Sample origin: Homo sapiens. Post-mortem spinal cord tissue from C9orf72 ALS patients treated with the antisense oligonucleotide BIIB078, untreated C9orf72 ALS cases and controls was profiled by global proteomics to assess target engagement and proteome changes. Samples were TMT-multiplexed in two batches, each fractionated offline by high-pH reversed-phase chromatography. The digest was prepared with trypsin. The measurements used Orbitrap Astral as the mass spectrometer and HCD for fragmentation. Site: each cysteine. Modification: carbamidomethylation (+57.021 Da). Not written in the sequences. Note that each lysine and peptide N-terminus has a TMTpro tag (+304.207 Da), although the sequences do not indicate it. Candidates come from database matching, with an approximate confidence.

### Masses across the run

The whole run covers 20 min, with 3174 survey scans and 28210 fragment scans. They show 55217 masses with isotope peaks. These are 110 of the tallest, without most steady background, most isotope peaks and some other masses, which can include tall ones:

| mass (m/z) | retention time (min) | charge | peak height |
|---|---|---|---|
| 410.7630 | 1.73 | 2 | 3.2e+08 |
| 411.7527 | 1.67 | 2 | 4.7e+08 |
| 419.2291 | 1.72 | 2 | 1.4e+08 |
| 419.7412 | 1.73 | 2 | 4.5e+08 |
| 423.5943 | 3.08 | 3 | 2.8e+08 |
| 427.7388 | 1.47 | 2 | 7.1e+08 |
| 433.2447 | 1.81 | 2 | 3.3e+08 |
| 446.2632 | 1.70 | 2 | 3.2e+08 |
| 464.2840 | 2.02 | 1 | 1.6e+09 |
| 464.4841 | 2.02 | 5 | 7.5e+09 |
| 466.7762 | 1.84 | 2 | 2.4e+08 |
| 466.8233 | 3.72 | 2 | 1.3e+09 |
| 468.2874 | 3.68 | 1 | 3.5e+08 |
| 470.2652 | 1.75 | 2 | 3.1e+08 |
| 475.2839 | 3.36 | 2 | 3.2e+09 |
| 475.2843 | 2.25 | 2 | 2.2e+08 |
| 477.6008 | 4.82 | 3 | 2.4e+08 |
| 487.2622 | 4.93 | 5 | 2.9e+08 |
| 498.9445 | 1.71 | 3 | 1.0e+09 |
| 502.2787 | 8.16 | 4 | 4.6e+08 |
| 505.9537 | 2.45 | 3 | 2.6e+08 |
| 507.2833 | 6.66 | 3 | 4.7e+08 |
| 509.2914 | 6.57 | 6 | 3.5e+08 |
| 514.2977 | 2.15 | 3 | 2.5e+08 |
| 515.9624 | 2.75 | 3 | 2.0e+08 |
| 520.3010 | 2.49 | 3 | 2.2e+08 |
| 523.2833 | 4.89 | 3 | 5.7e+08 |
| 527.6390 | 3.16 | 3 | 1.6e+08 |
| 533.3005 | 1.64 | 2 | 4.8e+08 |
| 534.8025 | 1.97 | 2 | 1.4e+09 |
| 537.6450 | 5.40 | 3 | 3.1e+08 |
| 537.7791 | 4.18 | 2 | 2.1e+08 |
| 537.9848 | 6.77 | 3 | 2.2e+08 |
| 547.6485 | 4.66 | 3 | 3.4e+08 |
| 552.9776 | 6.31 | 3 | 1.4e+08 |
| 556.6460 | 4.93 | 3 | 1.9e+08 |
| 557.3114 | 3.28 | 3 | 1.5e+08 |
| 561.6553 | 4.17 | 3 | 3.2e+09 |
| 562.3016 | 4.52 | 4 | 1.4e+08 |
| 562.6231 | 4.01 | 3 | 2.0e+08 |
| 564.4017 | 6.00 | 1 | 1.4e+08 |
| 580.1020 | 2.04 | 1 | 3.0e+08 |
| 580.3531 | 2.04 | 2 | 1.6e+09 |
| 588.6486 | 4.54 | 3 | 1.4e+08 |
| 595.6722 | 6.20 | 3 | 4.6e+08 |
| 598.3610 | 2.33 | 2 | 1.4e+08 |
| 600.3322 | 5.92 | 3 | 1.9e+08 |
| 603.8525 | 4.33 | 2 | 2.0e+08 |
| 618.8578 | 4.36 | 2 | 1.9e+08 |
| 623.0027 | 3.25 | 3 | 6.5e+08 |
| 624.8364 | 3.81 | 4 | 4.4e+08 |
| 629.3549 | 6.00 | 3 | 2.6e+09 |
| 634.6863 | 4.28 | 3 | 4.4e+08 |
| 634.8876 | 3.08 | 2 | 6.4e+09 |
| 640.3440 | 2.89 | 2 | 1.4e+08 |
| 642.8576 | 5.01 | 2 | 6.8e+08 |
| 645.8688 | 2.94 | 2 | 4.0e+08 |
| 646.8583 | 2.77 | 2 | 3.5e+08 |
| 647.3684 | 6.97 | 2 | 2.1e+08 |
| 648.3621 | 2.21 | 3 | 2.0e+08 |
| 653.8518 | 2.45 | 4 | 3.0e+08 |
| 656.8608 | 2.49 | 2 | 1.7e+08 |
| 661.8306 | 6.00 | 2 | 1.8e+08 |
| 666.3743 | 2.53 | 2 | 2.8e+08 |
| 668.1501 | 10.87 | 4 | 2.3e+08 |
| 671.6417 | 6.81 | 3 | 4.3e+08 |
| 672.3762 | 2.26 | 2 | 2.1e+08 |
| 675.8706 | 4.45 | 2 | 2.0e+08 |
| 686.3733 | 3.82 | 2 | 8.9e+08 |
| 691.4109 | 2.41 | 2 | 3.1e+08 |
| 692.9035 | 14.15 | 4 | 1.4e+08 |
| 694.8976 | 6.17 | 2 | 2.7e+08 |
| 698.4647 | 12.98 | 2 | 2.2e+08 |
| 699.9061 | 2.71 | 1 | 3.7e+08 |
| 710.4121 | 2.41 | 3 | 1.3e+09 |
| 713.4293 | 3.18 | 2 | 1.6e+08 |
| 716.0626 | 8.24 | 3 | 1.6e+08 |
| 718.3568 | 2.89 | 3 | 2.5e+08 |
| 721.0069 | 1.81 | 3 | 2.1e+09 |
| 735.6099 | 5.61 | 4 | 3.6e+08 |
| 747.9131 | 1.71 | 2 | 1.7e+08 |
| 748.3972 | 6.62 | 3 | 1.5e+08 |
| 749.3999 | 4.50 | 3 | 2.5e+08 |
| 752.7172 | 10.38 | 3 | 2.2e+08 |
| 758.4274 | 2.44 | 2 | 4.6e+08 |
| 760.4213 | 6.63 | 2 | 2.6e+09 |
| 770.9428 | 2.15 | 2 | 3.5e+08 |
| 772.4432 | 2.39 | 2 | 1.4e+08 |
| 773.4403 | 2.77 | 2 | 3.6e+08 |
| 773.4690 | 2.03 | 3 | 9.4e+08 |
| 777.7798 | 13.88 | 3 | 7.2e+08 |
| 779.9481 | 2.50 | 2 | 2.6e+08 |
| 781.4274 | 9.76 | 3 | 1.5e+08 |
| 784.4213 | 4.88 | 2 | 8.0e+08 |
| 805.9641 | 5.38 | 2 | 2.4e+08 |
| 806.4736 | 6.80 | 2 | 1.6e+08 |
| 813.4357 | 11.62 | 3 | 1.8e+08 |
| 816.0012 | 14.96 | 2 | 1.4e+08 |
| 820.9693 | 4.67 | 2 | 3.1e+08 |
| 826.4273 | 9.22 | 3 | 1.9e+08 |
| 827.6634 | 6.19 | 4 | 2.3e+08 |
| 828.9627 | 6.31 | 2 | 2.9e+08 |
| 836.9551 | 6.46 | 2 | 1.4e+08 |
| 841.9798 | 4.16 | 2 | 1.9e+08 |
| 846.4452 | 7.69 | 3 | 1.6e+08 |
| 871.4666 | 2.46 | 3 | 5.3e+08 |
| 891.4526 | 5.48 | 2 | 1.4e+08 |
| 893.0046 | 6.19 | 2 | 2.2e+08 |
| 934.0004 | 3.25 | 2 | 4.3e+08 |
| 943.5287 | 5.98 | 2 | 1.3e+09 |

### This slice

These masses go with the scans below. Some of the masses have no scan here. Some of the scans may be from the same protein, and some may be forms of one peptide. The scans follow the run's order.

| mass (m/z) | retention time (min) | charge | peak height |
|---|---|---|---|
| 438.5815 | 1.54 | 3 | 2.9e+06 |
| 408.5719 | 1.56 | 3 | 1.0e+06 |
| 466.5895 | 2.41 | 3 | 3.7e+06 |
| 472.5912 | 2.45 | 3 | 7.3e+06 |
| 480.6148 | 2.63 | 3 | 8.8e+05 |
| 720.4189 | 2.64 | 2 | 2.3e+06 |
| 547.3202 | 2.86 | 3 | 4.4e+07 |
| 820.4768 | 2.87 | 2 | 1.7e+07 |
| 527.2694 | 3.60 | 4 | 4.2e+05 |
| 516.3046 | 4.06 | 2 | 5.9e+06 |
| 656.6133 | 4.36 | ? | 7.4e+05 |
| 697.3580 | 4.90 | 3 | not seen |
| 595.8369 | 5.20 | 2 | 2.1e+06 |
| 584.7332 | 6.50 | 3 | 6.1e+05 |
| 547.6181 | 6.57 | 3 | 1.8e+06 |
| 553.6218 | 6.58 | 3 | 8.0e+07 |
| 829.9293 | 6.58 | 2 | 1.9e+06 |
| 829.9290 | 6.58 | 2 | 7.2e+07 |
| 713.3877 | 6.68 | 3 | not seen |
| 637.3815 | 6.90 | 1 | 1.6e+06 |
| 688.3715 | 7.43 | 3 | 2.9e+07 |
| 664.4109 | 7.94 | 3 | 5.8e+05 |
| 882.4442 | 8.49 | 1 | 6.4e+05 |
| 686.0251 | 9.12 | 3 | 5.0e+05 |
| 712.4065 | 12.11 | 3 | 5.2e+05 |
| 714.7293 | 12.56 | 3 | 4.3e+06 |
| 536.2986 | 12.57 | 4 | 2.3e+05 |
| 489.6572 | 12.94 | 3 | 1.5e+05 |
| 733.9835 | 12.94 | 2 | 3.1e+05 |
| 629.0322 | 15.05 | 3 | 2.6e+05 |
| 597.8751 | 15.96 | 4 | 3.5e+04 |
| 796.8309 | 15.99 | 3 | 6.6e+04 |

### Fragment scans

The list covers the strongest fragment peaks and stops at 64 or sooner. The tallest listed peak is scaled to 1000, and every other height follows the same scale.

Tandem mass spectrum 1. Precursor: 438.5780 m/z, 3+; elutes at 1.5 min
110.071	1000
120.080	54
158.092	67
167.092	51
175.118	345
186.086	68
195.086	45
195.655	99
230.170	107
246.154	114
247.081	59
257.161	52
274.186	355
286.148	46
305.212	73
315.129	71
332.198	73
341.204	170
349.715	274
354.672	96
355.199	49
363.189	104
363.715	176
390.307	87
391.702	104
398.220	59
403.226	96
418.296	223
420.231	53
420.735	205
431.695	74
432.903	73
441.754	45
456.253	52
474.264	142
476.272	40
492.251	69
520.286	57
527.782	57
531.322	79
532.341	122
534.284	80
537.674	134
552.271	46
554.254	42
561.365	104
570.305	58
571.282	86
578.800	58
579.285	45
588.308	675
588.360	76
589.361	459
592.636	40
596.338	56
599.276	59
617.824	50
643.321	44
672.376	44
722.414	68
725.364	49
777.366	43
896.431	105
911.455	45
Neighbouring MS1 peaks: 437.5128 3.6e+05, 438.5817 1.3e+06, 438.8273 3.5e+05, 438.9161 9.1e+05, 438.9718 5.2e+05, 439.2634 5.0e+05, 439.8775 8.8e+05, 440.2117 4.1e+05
Annotated peaks: 175.12: y1 +R, 274.19: y2 +V, 403.23: y3 +E, 474.26: y4 +A, 588.31: y5 +N, 725.36: y6 +H, 363.19: y6^2, 391.70: y7^2 +G, 896.43: y8 +N, 418.30: b1 +I, 532.34: b2 +N, 589.36: b3 +G, 363.72: b4^2 +H, 420.74: b5^2 +N, 456.25: b6^2 +A, 570.31: b8^2 +EV, 158.09: y1-NH3, 257.16: y2-NH3, 571.28: y5-NH3, 286.15: y5-NH3^2, 354.67: y6-NH3^2, 355.20: b4-NH3^2, 390.31: a1, 561.37: a3, 432.90: p-NH3^3, 167.09: GH-CO internal, 186.09: NA internal, 195.09: GH internal, 315.13: NAE internal, 110.07: imm H, 305.21: intact tag
Top candidate: INGHNAEVR
Certainty: very strong
From: Heterogeneous nuclear ribonucleoproteins A2/B1 (HNRNPA2B1, P22626)

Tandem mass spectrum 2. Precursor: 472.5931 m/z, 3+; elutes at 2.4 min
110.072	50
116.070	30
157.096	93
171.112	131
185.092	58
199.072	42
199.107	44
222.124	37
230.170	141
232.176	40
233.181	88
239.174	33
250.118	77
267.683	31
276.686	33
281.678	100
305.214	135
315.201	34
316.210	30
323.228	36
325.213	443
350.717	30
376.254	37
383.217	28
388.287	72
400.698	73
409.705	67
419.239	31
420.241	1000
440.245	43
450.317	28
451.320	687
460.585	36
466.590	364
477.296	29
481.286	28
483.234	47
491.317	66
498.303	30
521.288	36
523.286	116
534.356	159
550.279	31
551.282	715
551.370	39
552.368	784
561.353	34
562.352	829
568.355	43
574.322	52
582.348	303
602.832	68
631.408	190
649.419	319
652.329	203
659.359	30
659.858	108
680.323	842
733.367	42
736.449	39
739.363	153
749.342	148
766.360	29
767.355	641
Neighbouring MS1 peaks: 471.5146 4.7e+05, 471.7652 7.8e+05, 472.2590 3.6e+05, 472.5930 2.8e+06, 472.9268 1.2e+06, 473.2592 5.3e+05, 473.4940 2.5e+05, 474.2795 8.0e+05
Annotated peaks: 451.32: y1 +K, 552.37: y2 +T, 276.69: y2^2, 649.42: y3 +P, 325.21: y3^2, 736.45: y4 +S, 420.24: b1 +D, 551.28: b2 +M, 680.32: b3 +E, 767.36: b4 +S, 534.36: y2-H2O, 267.68: y2-H2O^2, 631.41: y3-H2O, 316.21: y3-H2O^2, 749.34: b4-H2O, 523.29: a2, 652.33: a3, 739.36: a4, 466.59: p-H2O^3, 157.10: SP-CO internal, 171.11: PT-CO internal, 185.09: SP internal, 199.11: PT internal, 305.21: intact tag
Top candidate: DMESPTK
Certainty: very strong
From: Microtubule-associated protein 4 (MAP4, P27816)

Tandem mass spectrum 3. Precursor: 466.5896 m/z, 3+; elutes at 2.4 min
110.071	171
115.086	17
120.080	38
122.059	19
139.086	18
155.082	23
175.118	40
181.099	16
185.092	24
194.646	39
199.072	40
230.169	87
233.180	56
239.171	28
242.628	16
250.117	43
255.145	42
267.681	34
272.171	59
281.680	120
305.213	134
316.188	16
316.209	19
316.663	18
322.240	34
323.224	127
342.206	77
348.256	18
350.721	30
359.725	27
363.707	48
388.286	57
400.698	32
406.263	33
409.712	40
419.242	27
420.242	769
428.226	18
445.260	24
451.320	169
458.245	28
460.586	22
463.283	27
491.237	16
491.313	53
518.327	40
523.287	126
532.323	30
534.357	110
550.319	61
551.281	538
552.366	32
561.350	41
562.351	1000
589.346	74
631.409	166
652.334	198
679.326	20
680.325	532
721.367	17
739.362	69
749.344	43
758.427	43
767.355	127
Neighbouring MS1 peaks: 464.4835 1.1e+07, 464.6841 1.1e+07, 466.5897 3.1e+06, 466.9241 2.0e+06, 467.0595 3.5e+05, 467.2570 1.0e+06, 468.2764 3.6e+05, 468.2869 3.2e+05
Compared with scan 2, this peptide measures about 18.01 Da lighter. The peaks in common include that scan's b1, b2, b3, b4 and y1. Shifted by that mass, divided by the ion's charge: scan 2's y2 to 534.36, y2^2 to 267.68, y3 to 631.41, y3^2 to 316.21.
Annotated peaks: 451.32: y1 +K, 534.36: y2 +T[Dehydrated], 267.68: y2^2, 631.41: y3 +P, 316.21: y3^2, 359.73: y4^2 +S, 420.24: b1 +D, 551.28: b2 +M, 680.33: b3 +E, 767.36: b4 +S, 350.72: y4-H2O^2, 749.34: b4-H2O, 523.29: a2, 652.33: a3, 739.36: a4, 460.59: p-H2O^3, 181.10: PT[Dehydrated] internal, 185.09: SP internal, 305.21: intact tag
Top candidate: DMESPT[Dehydrated]K
Certainty: strong
From: Microtubule-associated protein 4 (MAP4, P27816)

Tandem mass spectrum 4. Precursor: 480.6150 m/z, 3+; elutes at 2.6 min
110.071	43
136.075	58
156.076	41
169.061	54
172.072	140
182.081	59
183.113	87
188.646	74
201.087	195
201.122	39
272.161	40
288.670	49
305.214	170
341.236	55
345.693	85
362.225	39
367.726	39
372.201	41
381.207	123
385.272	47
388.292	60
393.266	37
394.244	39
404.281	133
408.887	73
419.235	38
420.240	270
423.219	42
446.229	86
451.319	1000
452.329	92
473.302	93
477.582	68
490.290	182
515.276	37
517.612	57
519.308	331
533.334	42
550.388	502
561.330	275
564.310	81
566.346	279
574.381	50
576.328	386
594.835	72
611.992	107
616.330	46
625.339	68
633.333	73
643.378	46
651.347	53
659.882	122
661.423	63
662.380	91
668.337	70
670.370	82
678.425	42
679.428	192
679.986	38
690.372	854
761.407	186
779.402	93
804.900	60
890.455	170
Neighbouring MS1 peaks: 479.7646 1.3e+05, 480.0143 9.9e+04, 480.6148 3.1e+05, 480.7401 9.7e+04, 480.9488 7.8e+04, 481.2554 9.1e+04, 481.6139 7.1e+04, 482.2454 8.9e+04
Annotated peaks: 451.32: y1 +K, 550.39: y2 +V, 679.43: y3 +E, 420.24: b1 +D, 519.31: b2 +V, 576.33: b3 +G, 690.37: b4 +N, 761.41: b5 +A, 890.46: b6 +E, 661.42: y3-H2O, 662.38: a4, 172.07: GN internal, 201.09: AE internal, 305.21: intact tag
Top candidate: DVGNAEVK
Certainty: very strong
From: B-cell receptor-associated protein 31 (BCAP31, P51572)

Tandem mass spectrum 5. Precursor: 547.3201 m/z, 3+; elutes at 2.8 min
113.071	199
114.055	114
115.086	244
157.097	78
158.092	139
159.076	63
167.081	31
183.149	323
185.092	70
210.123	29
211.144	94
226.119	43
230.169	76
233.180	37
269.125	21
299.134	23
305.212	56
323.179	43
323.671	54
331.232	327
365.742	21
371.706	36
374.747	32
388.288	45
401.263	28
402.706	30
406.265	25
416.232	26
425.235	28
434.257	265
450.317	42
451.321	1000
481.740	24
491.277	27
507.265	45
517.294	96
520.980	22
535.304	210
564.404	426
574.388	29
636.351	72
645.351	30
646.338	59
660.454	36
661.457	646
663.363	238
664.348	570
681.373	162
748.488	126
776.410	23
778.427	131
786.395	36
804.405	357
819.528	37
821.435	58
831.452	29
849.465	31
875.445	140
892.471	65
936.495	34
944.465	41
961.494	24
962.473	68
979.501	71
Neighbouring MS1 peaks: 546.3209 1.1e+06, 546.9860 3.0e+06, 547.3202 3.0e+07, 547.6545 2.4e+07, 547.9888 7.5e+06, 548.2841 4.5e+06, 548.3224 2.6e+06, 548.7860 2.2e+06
Annotated peaks: 451.32: y1 +K, 564.40: y2 +I, 661.46: y3 +P, 331.23: y3^2, 748.49: y4 +S, 374.75: y4^2, 819.53: y5 +A, 434.26: b1 +E, 535.30: b2 +T, 664.35: b3 +E, 821.44: b4 +R[Deamidated], 892.47: b5 +A, 979.50: b6 +S, 365.74: y4-H2O^2, 401.26: y5-H2O^2, 517.29: b2-H2O, 646.34: b3-H2O, 804.41: b4-NH3, 402.71: b4-NH3^2, 875.45: b5-NH3, 961.49: b6-H2O, 962.47: b6-NH3, 481.74: b6-NH3^2, 406.27: a1, 636.35: a3, 157.10: SP-CO internal, 159.08: AS internal, 167.08: SP-H2O internal, 183.15: PI-CO internal, 185.09: SP internal, 211.14: PI internal, 305.21: intact tag
Top candidate: ETER[Deamidated]ASPIK
Certainty: strong
From: Microtubule-associated protein 4 (MAP4, P27816)

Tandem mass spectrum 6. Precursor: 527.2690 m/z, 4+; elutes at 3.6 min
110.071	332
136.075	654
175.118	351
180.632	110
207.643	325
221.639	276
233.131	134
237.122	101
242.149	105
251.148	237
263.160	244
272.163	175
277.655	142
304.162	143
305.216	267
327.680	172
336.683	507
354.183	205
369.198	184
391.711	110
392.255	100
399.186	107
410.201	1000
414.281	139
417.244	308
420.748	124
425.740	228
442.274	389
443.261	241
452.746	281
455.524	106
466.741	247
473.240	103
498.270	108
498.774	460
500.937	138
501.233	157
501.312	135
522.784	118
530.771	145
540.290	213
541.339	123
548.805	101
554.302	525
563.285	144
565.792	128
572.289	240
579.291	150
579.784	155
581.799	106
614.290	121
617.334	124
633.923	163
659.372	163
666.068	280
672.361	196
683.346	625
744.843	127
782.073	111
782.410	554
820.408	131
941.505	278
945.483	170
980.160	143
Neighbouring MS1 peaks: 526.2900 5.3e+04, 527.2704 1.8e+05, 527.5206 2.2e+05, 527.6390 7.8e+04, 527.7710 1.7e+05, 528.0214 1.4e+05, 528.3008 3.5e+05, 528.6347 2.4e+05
Annotated peaks: 175.12: y1 +R, 304.16: y2 +E, 417.24: y3 +I, 554.30: y4 +H, 277.66: y4^2, 683.35: y5 +E, 782.41: y6 +V, 391.71: y6^2, 945.48: y7 +Y, 473.24: y7^2, 442.27: b1 +H, 221.64: b1^2, 272.16: b2^2 +T, 672.36: b3 +E, 336.68: b3^2, 410.20: b4^2 +M[Oxidation], 466.74: b5^2 +I, 530.77: b6^2 +Q, 263.16: b2-H2O^2, 327.68: b3-H2O^2, 572.29: b7-H2O^2, 414.28: a1, 242.15: IQ internal, 251.15: HI internal, 110.07: imm H, 136.08: imm Y
Top candidate: HTEM[Oxidation]IQTYVEHIER
Certainty: very strong
From: C-Jun-amino-terminal kinase-interacting protein 3 (MAPK8IP3, Q9UPT6)

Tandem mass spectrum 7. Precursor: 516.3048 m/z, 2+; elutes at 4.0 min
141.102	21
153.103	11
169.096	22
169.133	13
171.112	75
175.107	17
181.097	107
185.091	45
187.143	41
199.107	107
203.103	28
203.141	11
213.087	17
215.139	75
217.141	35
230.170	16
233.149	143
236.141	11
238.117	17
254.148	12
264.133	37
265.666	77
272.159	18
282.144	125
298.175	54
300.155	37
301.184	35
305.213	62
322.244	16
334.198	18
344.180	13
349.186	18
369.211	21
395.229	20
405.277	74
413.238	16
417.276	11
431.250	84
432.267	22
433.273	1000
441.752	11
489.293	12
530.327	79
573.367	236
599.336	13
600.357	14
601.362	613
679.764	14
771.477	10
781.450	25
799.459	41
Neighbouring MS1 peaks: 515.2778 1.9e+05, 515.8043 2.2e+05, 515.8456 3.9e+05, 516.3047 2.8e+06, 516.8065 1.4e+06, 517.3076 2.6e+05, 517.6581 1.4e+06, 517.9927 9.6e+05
Annotated peaks: 233.15: y2 +TI, 334.20: y3 +T, 431.25: y4 +P, 599.34: y6 +PA, 433.27: b1 +Q, 530.33: b2 +P, 601.36: b3 +A, 799.46: b5 +PT, 215.14: y2-H2O, 413.24: y4-H2O, 781.45: b5-H2O, 405.28: a1, 573.37: a3, 141.10: PA-CO internal, 169.10: PA internal, 171.11: PT-CO internal, 175.11: TT-CO internal, 181.10: PT-H2O internal, 185.09: TT-H2O internal, 199.11: PT internal, 203.10: TT internal, 282.14: PTT-H2O internal, 300.16: PTT internal, 305.21: intact tag
Top candidate: QPAPTTI
Certainty: strong
From: Microtubule-associated protein 4 (MAP4, P27816)

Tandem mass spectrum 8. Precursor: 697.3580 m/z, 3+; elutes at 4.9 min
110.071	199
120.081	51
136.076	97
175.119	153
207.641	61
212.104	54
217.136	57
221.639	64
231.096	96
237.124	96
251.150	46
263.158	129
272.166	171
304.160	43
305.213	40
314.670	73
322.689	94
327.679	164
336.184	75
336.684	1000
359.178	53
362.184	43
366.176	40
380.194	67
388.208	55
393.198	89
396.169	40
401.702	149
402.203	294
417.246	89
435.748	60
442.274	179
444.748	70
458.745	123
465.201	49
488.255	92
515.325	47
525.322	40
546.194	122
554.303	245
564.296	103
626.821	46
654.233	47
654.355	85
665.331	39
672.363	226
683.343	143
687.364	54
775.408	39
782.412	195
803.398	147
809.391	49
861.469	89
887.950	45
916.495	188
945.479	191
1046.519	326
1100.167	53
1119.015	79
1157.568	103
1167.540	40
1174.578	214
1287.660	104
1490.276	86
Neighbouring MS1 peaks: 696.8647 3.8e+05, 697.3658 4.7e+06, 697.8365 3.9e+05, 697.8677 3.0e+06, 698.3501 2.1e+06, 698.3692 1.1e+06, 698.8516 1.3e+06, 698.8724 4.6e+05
Relative to scan 6, the neutral mass is about 15.99 Da lighter. Shared peaks include scan 6's b3^2, y1, y2, y3, y4, y5, y6 and y7. Moved by the same mass, divided by the ion's charge: that scan's b4^2 to 402.20, b5^2 to 458.75.
Annotated peaks: 175.12: y1 +R, 304.16: y2 +E, 417.25: y3 +I, 554.30: y4 +H, 683.34: y5 +E, 782.41: y6 +V, 945.48: y7 +Y, 1046.52: y8 +T, 1174.58: y9 +Q, 1287.66: y10 +I, 442.27: b1 +H, 221.64: b1^2, 272.17: b2^2 +T, 672.36: b3 +E, 336.68: b3^2, 803.40: b4 +M, 402.20: b4^2, 916.50: b5 +I, 458.75: b5^2, 665.33: y5-H2O, 1157.57: y9-NH3, 263.16: b2-H2O^2, 654.36: b3-H2O, 327.68: b3-H2O^2, 393.20: b4-H2O^2, 564.30: b7-H2O^2, 515.33: a2, 775.41: a4, 231.10: TE internal, 251.15: HI internal, 366.18: VEH internal, 380.19: EHI internal, 110.07: imm H, 136.08: imm Y, 305.21: intact tag
Top candidate: HTEMIQTYVEHIER
Certainty: very strong
From: C-Jun-amino-terminal kinase-interacting protein 3 (MAPK8IP3, Q9UPT6)

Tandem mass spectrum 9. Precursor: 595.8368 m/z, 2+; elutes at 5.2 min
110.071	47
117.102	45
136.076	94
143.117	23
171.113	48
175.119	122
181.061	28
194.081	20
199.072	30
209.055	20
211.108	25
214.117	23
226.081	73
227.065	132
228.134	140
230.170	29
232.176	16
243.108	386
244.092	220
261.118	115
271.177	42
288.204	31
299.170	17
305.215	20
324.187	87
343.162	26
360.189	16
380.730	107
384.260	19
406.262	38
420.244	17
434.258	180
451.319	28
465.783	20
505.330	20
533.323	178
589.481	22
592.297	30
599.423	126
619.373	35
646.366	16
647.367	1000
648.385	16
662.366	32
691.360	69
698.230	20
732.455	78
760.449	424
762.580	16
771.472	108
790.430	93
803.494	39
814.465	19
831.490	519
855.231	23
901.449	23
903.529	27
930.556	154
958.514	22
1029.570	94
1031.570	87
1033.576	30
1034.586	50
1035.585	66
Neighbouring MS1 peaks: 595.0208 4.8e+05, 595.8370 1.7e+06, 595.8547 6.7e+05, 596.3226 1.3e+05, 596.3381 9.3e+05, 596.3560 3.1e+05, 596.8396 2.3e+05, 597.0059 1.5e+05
Annotated peaks: 261.12: y2 +QN, 360.19: y3 +V, 434.26: b1 +E, 533.32: b2 +V, 647.37: b3 +N, 760.45: b4 +L, 831.49: b5 +A, 930.56: b6 +V, 243.11: y2-H2O, 244.09: y2-NH3, 343.16: y3-NH3, 814.47: b5-NH3, 406.26: a1, 505.33: a2, 619.37: a3, 732.46: a4, 803.49: a5, 143.12: AV-CO internal, 171.11: AV internal, 214.12: VN internal, 228.13: NL internal, 299.17: NLA internal, 305.22: intact tag
Top candidate: EVNLAVQN
Certainty: very strong
From: 4-trimethylaminobutyraldehyde dehydrogenase (ALDH9A1, P49189)

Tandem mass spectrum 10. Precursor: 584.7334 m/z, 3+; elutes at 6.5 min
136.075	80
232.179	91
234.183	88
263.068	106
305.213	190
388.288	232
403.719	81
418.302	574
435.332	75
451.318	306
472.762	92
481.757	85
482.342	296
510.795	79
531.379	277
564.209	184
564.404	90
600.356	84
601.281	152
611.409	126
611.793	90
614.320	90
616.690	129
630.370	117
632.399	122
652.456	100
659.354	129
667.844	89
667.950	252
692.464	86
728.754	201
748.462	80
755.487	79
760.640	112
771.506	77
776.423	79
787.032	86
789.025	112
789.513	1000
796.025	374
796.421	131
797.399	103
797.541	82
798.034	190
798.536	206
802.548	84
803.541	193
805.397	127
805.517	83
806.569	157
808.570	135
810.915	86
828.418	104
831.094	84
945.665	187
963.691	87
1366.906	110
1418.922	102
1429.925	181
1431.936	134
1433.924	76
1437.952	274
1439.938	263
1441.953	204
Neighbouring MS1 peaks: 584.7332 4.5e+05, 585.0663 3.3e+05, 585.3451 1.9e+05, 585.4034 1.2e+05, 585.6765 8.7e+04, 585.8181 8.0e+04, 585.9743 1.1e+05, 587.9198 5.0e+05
Annotated peaks: 451.32: y1 +K, 564.40: y2 +L, 692.46: y3 +Q, 789.51: y4 +P, 611.41: y5^2 +K, 667.95: y6^2 +L, 418.30: b1 +I, 531.38: b2 +L, 963.69: b3 +K, 482.34: b3^2, 771.51: y4-H2O, 945.67: b3-H2O, 305.21: intact tag
Top candidate: ILKPQLK
Certainty: strong
From: PH-interacting protein (PHIP, Q8WWQ0)

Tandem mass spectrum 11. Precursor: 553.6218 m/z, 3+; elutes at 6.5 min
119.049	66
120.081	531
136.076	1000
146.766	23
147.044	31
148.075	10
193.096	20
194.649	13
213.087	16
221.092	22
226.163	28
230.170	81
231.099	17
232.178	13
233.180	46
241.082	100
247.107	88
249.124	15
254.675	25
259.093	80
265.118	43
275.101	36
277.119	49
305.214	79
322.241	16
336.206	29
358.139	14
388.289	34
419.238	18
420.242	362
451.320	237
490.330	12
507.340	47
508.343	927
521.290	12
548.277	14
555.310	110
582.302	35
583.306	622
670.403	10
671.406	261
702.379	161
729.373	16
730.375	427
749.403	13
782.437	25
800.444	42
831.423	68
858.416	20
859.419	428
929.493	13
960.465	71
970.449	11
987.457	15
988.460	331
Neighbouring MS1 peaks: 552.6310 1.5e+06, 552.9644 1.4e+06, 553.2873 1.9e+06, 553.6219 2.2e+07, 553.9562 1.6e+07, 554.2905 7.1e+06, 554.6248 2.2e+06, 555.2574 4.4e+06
Annotated peaks: 451.32: y1 +K, 226.16: y1^2, 508.34: y2 +G, 254.68: y2^2, 671.41: y3 +Y, 336.21: y3^2, 800.44: y4 +E, 929.49: y5 +E, 420.24: b1 +D, 583.31: b2 +Y, 730.38: b3 +F, 859.42: b4 +E, 988.46: b5 +E, 490.33: y2-H2O, 782.44: y4-H2O, 970.45: b5-H2O, 555.31: a2, 702.38: a3, 831.42: a4, 960.47: a5, 193.10: YG-CO internal, 221.09: YG internal, 231.10: EE-CO internal, 241.08: EE-H2O internal, 249.12: FE-CO internal, 259.09: EE internal, 277.12: FE internal, 120.08: imm F, 136.08: imm Y, 305.21: intact tag
Top candidate: DYFEEYGK
Certainty: very strong
From: Heterogeneous nuclear ribonucleoproteins A2/B1 (HNRNPA2B1, P22626)

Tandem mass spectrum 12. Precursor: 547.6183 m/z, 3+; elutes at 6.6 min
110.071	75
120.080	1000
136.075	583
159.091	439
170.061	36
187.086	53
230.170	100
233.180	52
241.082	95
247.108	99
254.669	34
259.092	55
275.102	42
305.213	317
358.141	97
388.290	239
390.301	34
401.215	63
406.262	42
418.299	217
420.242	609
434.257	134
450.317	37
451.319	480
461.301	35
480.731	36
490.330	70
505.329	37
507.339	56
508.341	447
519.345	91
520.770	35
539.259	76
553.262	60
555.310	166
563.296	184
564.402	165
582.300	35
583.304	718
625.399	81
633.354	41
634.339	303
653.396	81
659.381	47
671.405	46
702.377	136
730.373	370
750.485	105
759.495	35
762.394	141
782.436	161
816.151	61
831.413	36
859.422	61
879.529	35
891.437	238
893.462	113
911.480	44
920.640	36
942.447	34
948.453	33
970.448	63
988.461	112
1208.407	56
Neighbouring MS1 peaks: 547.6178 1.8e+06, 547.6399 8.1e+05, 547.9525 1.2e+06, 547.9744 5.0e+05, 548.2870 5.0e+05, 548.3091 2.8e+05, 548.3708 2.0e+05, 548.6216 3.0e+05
Compared with scan 11, this peptide measures about 18.01 Da lighter. The peaks in common include that scan's b1, b2, b3, b4, y1, y2 and y3. Shifted by that mass: that scan's b5 to 970.45, y4 to 782.44, y5 to 911.48.
Annotated peaks: 451.32: y1 +K, 508.34: y2 +G, 671.41: y3 +Y, 782.44: y4 +E[Dehydrated], 911.48: y5 +E, 420.24: b1 +D, 583.30: b2 +Y, 730.37: b3 +F, 859.42: b4 +E, 970.45: b5 +E[Dehydrated], 490.33: y2-H2O, 653.40: y3-H2O, 893.46: y5-H2O, 520.77: y6-H2O^2, 555.31: a2, 702.38: a3, 942.45: a5, 241.08: EE[Dehydrated] internal, 247.11: E[Dehydrated]Y-CO internal, 275.10: E[Dehydrated]Y internal, 120.08: imm F, 136.08: imm Y, 305.21: intact tag
Top candidate: DYFEE[Dehydrated]YGK
Certainty: strong
From: Heterogeneous nuclear ribonucleoproteins A2/B1 (HNRNPA2B1, P22626)

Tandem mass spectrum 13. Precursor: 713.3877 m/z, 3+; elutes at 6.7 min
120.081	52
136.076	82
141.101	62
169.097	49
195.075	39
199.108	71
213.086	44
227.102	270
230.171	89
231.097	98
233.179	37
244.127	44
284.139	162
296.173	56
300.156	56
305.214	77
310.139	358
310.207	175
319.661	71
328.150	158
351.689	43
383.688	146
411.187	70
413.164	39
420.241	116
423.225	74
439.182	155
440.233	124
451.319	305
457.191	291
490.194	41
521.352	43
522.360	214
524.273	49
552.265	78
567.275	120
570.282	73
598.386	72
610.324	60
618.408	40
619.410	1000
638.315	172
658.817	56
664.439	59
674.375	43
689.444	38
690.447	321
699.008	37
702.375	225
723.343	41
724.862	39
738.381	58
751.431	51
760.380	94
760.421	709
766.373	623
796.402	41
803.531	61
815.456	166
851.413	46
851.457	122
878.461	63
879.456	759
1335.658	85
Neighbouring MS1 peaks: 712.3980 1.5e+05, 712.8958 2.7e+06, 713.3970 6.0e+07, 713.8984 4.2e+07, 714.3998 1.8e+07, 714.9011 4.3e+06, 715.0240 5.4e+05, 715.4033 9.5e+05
Annotated peaks: 451.32: y1 +K, 522.36: y2 +A, 619.41: y3 +P, 310.21: y3^2, 690.45: y4 +A, 803.53: y5 +I, 420.24: b1 +D, 567.28: b2 +M[Oxidation], 638.32: b3 +A, 766.37: b4 +Q, 879.46: b5 +L, 851.46: y13-NH3^2, 702.38: b4-CH4SO, 815.46: b5-CH4SO, 610.32: a3, 738.38: a4, 141.10: AP-CO internal, 169.10: AP internal, 199.11: PE-CO internal, 213.09: ET-H2O internal, 227.10: PE internal, 231.10: ET internal, 310.14: PET-H2O internal, 328.15: PET internal, 457.19: PETE internal, 305.21: intact tag
Top candidate: DM[Oxidation]AQLPETEIAPAK
Certainty: strong
From: Microtubule-associated protein 4 (MAP4, P27816)

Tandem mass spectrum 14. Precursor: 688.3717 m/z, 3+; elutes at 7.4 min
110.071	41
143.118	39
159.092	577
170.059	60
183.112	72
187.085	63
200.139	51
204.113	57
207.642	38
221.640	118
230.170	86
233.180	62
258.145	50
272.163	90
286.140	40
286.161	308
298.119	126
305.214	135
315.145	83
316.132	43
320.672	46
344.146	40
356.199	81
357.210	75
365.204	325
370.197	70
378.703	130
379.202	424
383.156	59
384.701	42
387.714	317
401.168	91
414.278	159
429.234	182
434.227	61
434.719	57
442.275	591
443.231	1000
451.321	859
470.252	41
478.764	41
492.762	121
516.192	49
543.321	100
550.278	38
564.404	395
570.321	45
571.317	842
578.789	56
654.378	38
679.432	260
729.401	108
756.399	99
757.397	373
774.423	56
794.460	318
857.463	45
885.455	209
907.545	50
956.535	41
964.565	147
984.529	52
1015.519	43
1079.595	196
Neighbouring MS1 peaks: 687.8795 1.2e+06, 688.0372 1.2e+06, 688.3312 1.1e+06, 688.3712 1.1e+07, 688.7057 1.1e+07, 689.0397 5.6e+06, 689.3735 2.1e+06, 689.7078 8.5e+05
Annotated peaks: 451.32: y1 +K, 564.40: y2 +I, 679.43: y3 +D, 794.46: y4 +D, 907.55: y5 +L, 964.57: y6 +G, 1079.60: y7 +N[Deamidated], 442.28: b1 +H, 221.64: b1^2, 571.32: b2 +E, 286.16: b2^2, 757.40: b3 +W, 379.20: b3^2, 885.46: b4 +Q, 443.23: b4^2, 984.53: b5 +V, 492.76: b5^2, 550.28: b6^2 +N[Deamidated], 578.79: b7^2 +G, 370.20: b3-H2O^2, 434.23: b4-H2O^2, 434.72: b4-NH3^2, 414.28: a1, 543.32: a2, 729.40: a3, 857.46: a4, 956.54: a5, 286.14: N[Deamidated]GL internal, 298.12: EW-H2O internal, 315.15: WQ internal, 316.13: EW internal, 344.15: LDD internal, 401.17: N[Deamidated]GLD internal, 110.07: imm H, 159.09: imm W, 305.21: intact tag
Top candidate: HEWQVN[Deamidated]GLDDIK
Certainty: very strong
From: Cofilin-2 (CFL2, Q9Y281)

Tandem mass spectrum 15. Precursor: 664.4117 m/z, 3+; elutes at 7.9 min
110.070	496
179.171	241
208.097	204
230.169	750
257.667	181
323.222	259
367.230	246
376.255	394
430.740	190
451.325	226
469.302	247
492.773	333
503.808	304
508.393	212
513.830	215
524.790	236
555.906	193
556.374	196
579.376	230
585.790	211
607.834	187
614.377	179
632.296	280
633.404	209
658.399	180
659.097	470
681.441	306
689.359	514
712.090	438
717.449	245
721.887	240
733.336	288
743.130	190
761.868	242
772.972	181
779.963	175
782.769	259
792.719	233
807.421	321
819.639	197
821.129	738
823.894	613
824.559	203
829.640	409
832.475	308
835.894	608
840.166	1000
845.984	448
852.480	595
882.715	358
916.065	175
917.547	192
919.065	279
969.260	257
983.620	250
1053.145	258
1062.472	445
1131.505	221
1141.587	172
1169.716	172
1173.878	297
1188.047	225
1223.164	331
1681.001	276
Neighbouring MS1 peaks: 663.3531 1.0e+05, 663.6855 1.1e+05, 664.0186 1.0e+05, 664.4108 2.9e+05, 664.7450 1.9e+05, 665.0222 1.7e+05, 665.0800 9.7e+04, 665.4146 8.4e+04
Annotated peaks: 451.33: y1 +K, 579.38: y2 +Q, 852.48: y4 +WS, 772.97: y7^2 +FKI, 376.26: b1 +A, 513.83: b4^2 +AFK, 658.40: p-H2O^3
Top candidate: AAFKIWSQK
Certainty: strong
From: 4-trimethylaminobutyraldehyde dehydrogenase (ALDH9A1, P49189)

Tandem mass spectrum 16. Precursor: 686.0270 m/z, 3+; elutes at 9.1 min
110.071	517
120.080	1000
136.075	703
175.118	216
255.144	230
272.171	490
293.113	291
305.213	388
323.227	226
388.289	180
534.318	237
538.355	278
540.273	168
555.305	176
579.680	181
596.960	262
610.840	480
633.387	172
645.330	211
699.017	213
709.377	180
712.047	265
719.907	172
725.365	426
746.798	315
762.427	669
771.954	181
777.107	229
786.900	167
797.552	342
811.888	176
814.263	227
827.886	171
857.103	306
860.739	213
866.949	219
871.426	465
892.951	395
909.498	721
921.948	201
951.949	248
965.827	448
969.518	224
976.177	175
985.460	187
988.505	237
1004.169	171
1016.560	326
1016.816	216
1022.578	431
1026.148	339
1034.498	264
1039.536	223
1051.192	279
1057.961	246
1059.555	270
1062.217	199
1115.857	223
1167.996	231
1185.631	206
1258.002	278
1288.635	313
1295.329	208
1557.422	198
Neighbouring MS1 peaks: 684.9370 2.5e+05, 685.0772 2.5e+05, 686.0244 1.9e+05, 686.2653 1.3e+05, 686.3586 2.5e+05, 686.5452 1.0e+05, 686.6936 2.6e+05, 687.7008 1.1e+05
Annotated peaks: 175.12: y1 +R, 272.17: y2 +P, 871.43: y8, 1034.50: y9 +Y, 534.32: b2 +QT, 633.39: b3 +V, 762.43: b4 +E, 909.50: b5 +F, 1022.58: b6 +L, 1185.63: b7 +Y, 255.14: y2-NH3, 725.37: y7-NH3, 120.08: imm F, 136.08: imm Y, 305.21: intact tag
Top candidate: QTVEFLYEENGGIPR
Certainty: very strong
From: Probable E3 ubiquitin-protein ligase HECTD4 (HECTD4, Q9Y4D8)

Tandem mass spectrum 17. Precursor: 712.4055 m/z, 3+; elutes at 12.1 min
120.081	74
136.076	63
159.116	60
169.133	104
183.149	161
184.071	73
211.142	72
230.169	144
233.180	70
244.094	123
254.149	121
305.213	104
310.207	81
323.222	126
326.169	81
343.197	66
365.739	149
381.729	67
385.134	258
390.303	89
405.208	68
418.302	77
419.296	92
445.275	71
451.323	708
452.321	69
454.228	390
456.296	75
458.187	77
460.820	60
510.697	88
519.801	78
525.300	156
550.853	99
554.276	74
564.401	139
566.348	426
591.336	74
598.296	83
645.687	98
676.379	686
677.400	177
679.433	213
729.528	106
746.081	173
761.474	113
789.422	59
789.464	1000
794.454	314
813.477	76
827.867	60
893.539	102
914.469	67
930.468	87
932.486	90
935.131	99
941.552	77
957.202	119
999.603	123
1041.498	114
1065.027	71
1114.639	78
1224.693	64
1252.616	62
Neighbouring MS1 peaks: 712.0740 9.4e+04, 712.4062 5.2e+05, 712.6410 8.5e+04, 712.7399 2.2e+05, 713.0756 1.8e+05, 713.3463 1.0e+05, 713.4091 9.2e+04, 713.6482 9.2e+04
Annotated peaks: 451.32: y1 +K, 566.35: y2 +D, 679.43: y3 +I, 794.45: y4 +D, 893.54: y5 +V, 418.30: b1 +I, 676.38: b3 +EE, 789.46: b4 +I, 999.60: b6 +PL, 1114.64: b7 +D, 1224.69: b8-H2O, 390.30: a1, 761.47: a4, 244.09: DQ internal, 454.23: PLDQ internal, 458.19: DQVD internal, 305.21: intact tag
Top candidate: IEEIPLDQVDIDK
Certainty: very strong
From: Ubiquitin carboxyl-terminal hydrolase 7 (USP7, Q93009)

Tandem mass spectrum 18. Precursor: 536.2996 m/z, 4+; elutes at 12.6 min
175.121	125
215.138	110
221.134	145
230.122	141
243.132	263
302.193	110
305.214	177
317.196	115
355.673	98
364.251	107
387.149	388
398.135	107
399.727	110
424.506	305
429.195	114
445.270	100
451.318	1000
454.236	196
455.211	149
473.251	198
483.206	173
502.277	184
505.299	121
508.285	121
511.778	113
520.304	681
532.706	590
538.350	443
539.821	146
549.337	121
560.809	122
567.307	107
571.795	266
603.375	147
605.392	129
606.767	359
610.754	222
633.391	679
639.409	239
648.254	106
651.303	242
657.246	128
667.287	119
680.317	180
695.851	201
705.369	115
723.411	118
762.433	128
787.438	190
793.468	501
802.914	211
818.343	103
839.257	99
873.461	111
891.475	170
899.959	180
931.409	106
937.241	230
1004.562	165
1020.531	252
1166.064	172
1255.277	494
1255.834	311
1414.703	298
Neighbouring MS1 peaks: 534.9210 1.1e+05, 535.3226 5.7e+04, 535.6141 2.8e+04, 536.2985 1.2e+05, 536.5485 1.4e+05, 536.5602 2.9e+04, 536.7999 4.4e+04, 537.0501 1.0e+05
Annotated peaks: 451.32: y1 +K, 538.35: y2 +S, 639.41: y3 +T, 505.30: y6^2 +QEL, 520.30: b3 +SAG, 633.39: b4 +L, 762.43: b5 +E, 891.48: b6 +E, 1004.56: b7 +I, 560.81: y7-H2O^2, 445.27: b2-H2O, 873.46: b6-H2O, 364.25: a1, 605.39: a4, 387.15: EQE internal, 305.21: intact tag
Top candidate: SAGLEEIEQELTSK
Certainty: very strong
From: BCAS3 microtubule associated cell migration factor (BCAS3, Q9H6U6)

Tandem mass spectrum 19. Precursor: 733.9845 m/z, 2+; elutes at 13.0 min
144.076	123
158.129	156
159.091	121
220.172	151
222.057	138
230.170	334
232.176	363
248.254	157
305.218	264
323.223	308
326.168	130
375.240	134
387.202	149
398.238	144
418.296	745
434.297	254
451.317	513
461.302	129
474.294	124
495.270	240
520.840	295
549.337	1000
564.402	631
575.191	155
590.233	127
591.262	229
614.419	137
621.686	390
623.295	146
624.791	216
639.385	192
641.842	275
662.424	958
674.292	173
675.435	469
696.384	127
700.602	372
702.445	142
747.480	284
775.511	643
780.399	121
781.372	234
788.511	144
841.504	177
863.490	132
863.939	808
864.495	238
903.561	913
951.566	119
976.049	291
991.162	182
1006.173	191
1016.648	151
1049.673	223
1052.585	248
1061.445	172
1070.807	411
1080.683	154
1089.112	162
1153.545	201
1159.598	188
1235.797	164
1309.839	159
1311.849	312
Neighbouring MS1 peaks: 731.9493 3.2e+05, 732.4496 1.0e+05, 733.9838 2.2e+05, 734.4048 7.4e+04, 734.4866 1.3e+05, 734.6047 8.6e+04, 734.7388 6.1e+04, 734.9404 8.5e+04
Annotated peaks: 451.32: y1 +K, 564.40: y2 +I, 1049.67: y6, 418.30: b1 +L, 549.34: b2 +M, 662.42: b3 +L, 775.51: b4 +L, 903.56: b5 +Q, 1016.65: b6 +I, 434.30: y1-NH3, 675.44: y3-NH3, 788.51: y4-NH3
Top candidate: LMLLQIK
Certainty: very strong
From: Supervillin (SVIL, O95425)

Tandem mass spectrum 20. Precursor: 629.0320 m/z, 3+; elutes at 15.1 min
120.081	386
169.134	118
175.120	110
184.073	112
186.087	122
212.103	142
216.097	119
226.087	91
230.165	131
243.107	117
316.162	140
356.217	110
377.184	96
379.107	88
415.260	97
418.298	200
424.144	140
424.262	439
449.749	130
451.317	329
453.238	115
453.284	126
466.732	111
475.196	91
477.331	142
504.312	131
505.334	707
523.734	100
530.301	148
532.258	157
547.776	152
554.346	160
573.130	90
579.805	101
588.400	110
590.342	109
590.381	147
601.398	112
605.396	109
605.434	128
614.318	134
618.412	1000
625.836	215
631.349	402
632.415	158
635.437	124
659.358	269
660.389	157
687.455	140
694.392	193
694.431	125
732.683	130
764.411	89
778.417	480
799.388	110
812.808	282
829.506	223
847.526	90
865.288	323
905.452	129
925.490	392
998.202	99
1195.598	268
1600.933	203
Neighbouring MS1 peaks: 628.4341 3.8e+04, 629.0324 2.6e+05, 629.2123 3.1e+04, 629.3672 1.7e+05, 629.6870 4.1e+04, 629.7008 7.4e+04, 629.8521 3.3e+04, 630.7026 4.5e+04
Annotated peaks: 175.12: y1 +R, 530.30: y4 +NQL, 631.35: y5 +T, 778.42: y6 +F, 925.49: y7 +F, 505.33: b2 +SL, 618.41: b3 +L, 847.53: b5 +QT, 614.32: y5-NH3, 625.84: y10-NH3^2, 829.51: b5-H2O, 477.33: a2, 120.08: imm F
Top candidate: SLLQTLFFTNQLR
Certainty: very strong
From: Ubiquitin carboxyl-terminal hydrolase 7 (USP7, Q93009)

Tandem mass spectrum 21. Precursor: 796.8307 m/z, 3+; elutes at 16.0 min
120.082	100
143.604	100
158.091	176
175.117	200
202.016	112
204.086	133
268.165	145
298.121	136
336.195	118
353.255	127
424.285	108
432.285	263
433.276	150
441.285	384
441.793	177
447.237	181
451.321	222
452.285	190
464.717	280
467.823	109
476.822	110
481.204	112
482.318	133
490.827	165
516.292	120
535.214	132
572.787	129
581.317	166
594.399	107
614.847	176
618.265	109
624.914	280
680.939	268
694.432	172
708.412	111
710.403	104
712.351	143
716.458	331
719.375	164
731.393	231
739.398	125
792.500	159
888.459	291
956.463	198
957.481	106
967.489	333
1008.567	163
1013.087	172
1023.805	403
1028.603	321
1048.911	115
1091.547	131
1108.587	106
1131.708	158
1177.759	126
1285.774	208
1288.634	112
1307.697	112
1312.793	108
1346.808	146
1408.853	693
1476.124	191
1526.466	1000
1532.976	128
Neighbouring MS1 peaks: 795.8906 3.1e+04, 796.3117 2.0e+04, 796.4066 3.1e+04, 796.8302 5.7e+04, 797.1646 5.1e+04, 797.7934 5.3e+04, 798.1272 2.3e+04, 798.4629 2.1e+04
Annotated peaks: 175.12: y1 +R, 1028.60: y9, 1408.85: y13, 441.29: b3^2 +KGS, 680.94: b8^2, 716.46: b9^2 +A, 158.09: y1-NH3, 432.29: b3-H2O^2, 268.17: PLG internal, 452.29: PLGLA internal
Top candidate: KGSVPLGLATVLQDLLR
Certainty: strong
From: Charged multivesicular body protein 7 (CHMP7, Q8WUX9)

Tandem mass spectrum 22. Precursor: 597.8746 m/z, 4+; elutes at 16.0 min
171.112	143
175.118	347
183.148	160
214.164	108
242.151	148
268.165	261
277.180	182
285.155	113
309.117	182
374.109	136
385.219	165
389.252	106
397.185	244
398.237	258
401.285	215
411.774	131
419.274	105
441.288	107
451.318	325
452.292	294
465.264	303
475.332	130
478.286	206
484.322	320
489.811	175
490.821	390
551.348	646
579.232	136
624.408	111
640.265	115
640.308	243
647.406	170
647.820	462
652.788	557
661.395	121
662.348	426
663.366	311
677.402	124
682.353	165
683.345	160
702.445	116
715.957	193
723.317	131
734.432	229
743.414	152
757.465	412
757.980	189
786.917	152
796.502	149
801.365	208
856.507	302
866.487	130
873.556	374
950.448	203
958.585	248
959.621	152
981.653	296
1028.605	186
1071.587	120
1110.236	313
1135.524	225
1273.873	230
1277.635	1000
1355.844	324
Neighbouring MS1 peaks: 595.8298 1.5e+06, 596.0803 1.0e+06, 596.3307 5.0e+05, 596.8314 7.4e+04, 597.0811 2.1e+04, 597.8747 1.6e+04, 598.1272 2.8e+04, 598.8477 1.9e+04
The same neutral mass as scan 21, at another charge and at about the same time. The peaks in common include that scan's b3^2, y1 and y9.
Annotated peaks: 175.12: y1 +R, 401.29: y3 +LL, 1028.61: y9, 441.29: b3^2 +KGS, 490.82: b4^2 +V, 757.98: b10-H2O^2
Top candidate: KGSVPLGLATVLQDLLR
Certainty: strong
From: Charged multivesicular body protein 7 (CHMP7, Q8WUX9)

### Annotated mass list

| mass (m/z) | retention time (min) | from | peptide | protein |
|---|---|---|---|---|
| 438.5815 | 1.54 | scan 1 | INGHNAEVR | HNRNPA2B1 |
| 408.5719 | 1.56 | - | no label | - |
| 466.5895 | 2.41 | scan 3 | DMESPT[Dehydrated]K | MAP4 |
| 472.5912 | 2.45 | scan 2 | DMESPTK | MAP4 |
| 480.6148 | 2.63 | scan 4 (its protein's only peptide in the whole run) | DVGNAEVK | BCAP31 (rests on one peptide) |
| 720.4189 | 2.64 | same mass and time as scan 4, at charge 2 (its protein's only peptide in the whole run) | DVGNAEVK | BCAP31 (rests on one peptide) |
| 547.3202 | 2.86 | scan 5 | ETER[Deamidated]ASPIK | MAP4 |
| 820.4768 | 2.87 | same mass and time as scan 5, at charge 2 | ETER[Deamidated]ASPIK | MAP4 |
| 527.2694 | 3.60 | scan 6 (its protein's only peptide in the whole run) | HTEM[Oxidation]IQTYVEHIER | MAPK8IP3 (rests on one peptide) |
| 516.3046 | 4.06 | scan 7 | QPAPTTI | MAP4 |
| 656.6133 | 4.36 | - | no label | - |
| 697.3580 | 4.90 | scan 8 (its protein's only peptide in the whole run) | HTEMIQTYVEHIER | MAPK8IP3 (rests on one peptide) |
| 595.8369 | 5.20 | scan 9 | EVNLAVQN | ALDH9A1 |
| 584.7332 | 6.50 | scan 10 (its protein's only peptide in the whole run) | ILKPQLK | PHIP (rests on one peptide) |
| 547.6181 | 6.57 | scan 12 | DYFEE[Dehydrated]YGK | HNRNPA2B1 |
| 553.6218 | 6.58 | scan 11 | DYFEEYGK | HNRNPA2B1 |
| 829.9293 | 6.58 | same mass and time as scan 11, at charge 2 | DYFEEYGK | HNRNPA2B1 |
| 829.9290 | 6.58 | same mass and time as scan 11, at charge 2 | DYFEEYGK | HNRNPA2B1 |
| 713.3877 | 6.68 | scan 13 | DM[Oxidation]AQLPETEIAPAK | MAP4 |
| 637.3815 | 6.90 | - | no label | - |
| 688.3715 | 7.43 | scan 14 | HEWQVN[Deamidated]GLDDIK | CFL2 |
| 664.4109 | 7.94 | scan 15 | AAFKIWSQK | ALDH9A1 |
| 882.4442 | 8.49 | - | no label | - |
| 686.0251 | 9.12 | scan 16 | QTVEFLYEENGGIPR | HECTD4 |
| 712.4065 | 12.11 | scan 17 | IEEIPLDQVDIDK | USP7 |
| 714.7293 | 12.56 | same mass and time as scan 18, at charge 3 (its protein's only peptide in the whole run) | SAGLEEIEQELTSK | BCAS3 (rests on one peptide) |
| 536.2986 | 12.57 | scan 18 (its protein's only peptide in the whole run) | SAGLEEIEQELTSK | BCAS3 (rests on one peptide) |
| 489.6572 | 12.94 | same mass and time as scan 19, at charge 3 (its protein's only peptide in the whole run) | LMLLQIK | SVIL (rests on one peptide) |
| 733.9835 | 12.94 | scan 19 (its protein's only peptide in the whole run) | LMLLQIK | SVIL (rests on one peptide) |
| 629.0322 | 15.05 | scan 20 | SLLQTLFFTNQLR | USP7 |
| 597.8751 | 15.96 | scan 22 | KGSVPLGLATVLQDLLR | CHMP7 |
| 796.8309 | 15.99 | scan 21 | KGSVPLGLATVLQDLLR | CHMP7 |

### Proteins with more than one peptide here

- Scans 1, 11 and 12: 2 peptides of Heterogeneous nuclear ribonucleoproteins A2/B1 (HNRNPA2B1, P22626). These scans cover residues 130-137 and 177-185 of its 353 residues.
- Scans 2, 3, 5, 7 and 13: 4 peptides of Microtubule-associated protein 4 (MAP4, P27816). These scans cover residues 277-283, 353-361, 477-490 and 727-733 of its 1152 residues.
- Scans 9 and 15: 2 peptides of 4-trimethylaminobutyraldehyde dehydrogenase (ALDH9A1, P49189). These scans cover residues 50-57 and 60-68 of its 494 residues.
- Scans 17 and 20: 2 peptides of Ubiquitin carboxyl-terminal hydrolase 7 (USP7, Q93009). These scans cover residues 227-239 and 972-984 of its 1102 residues.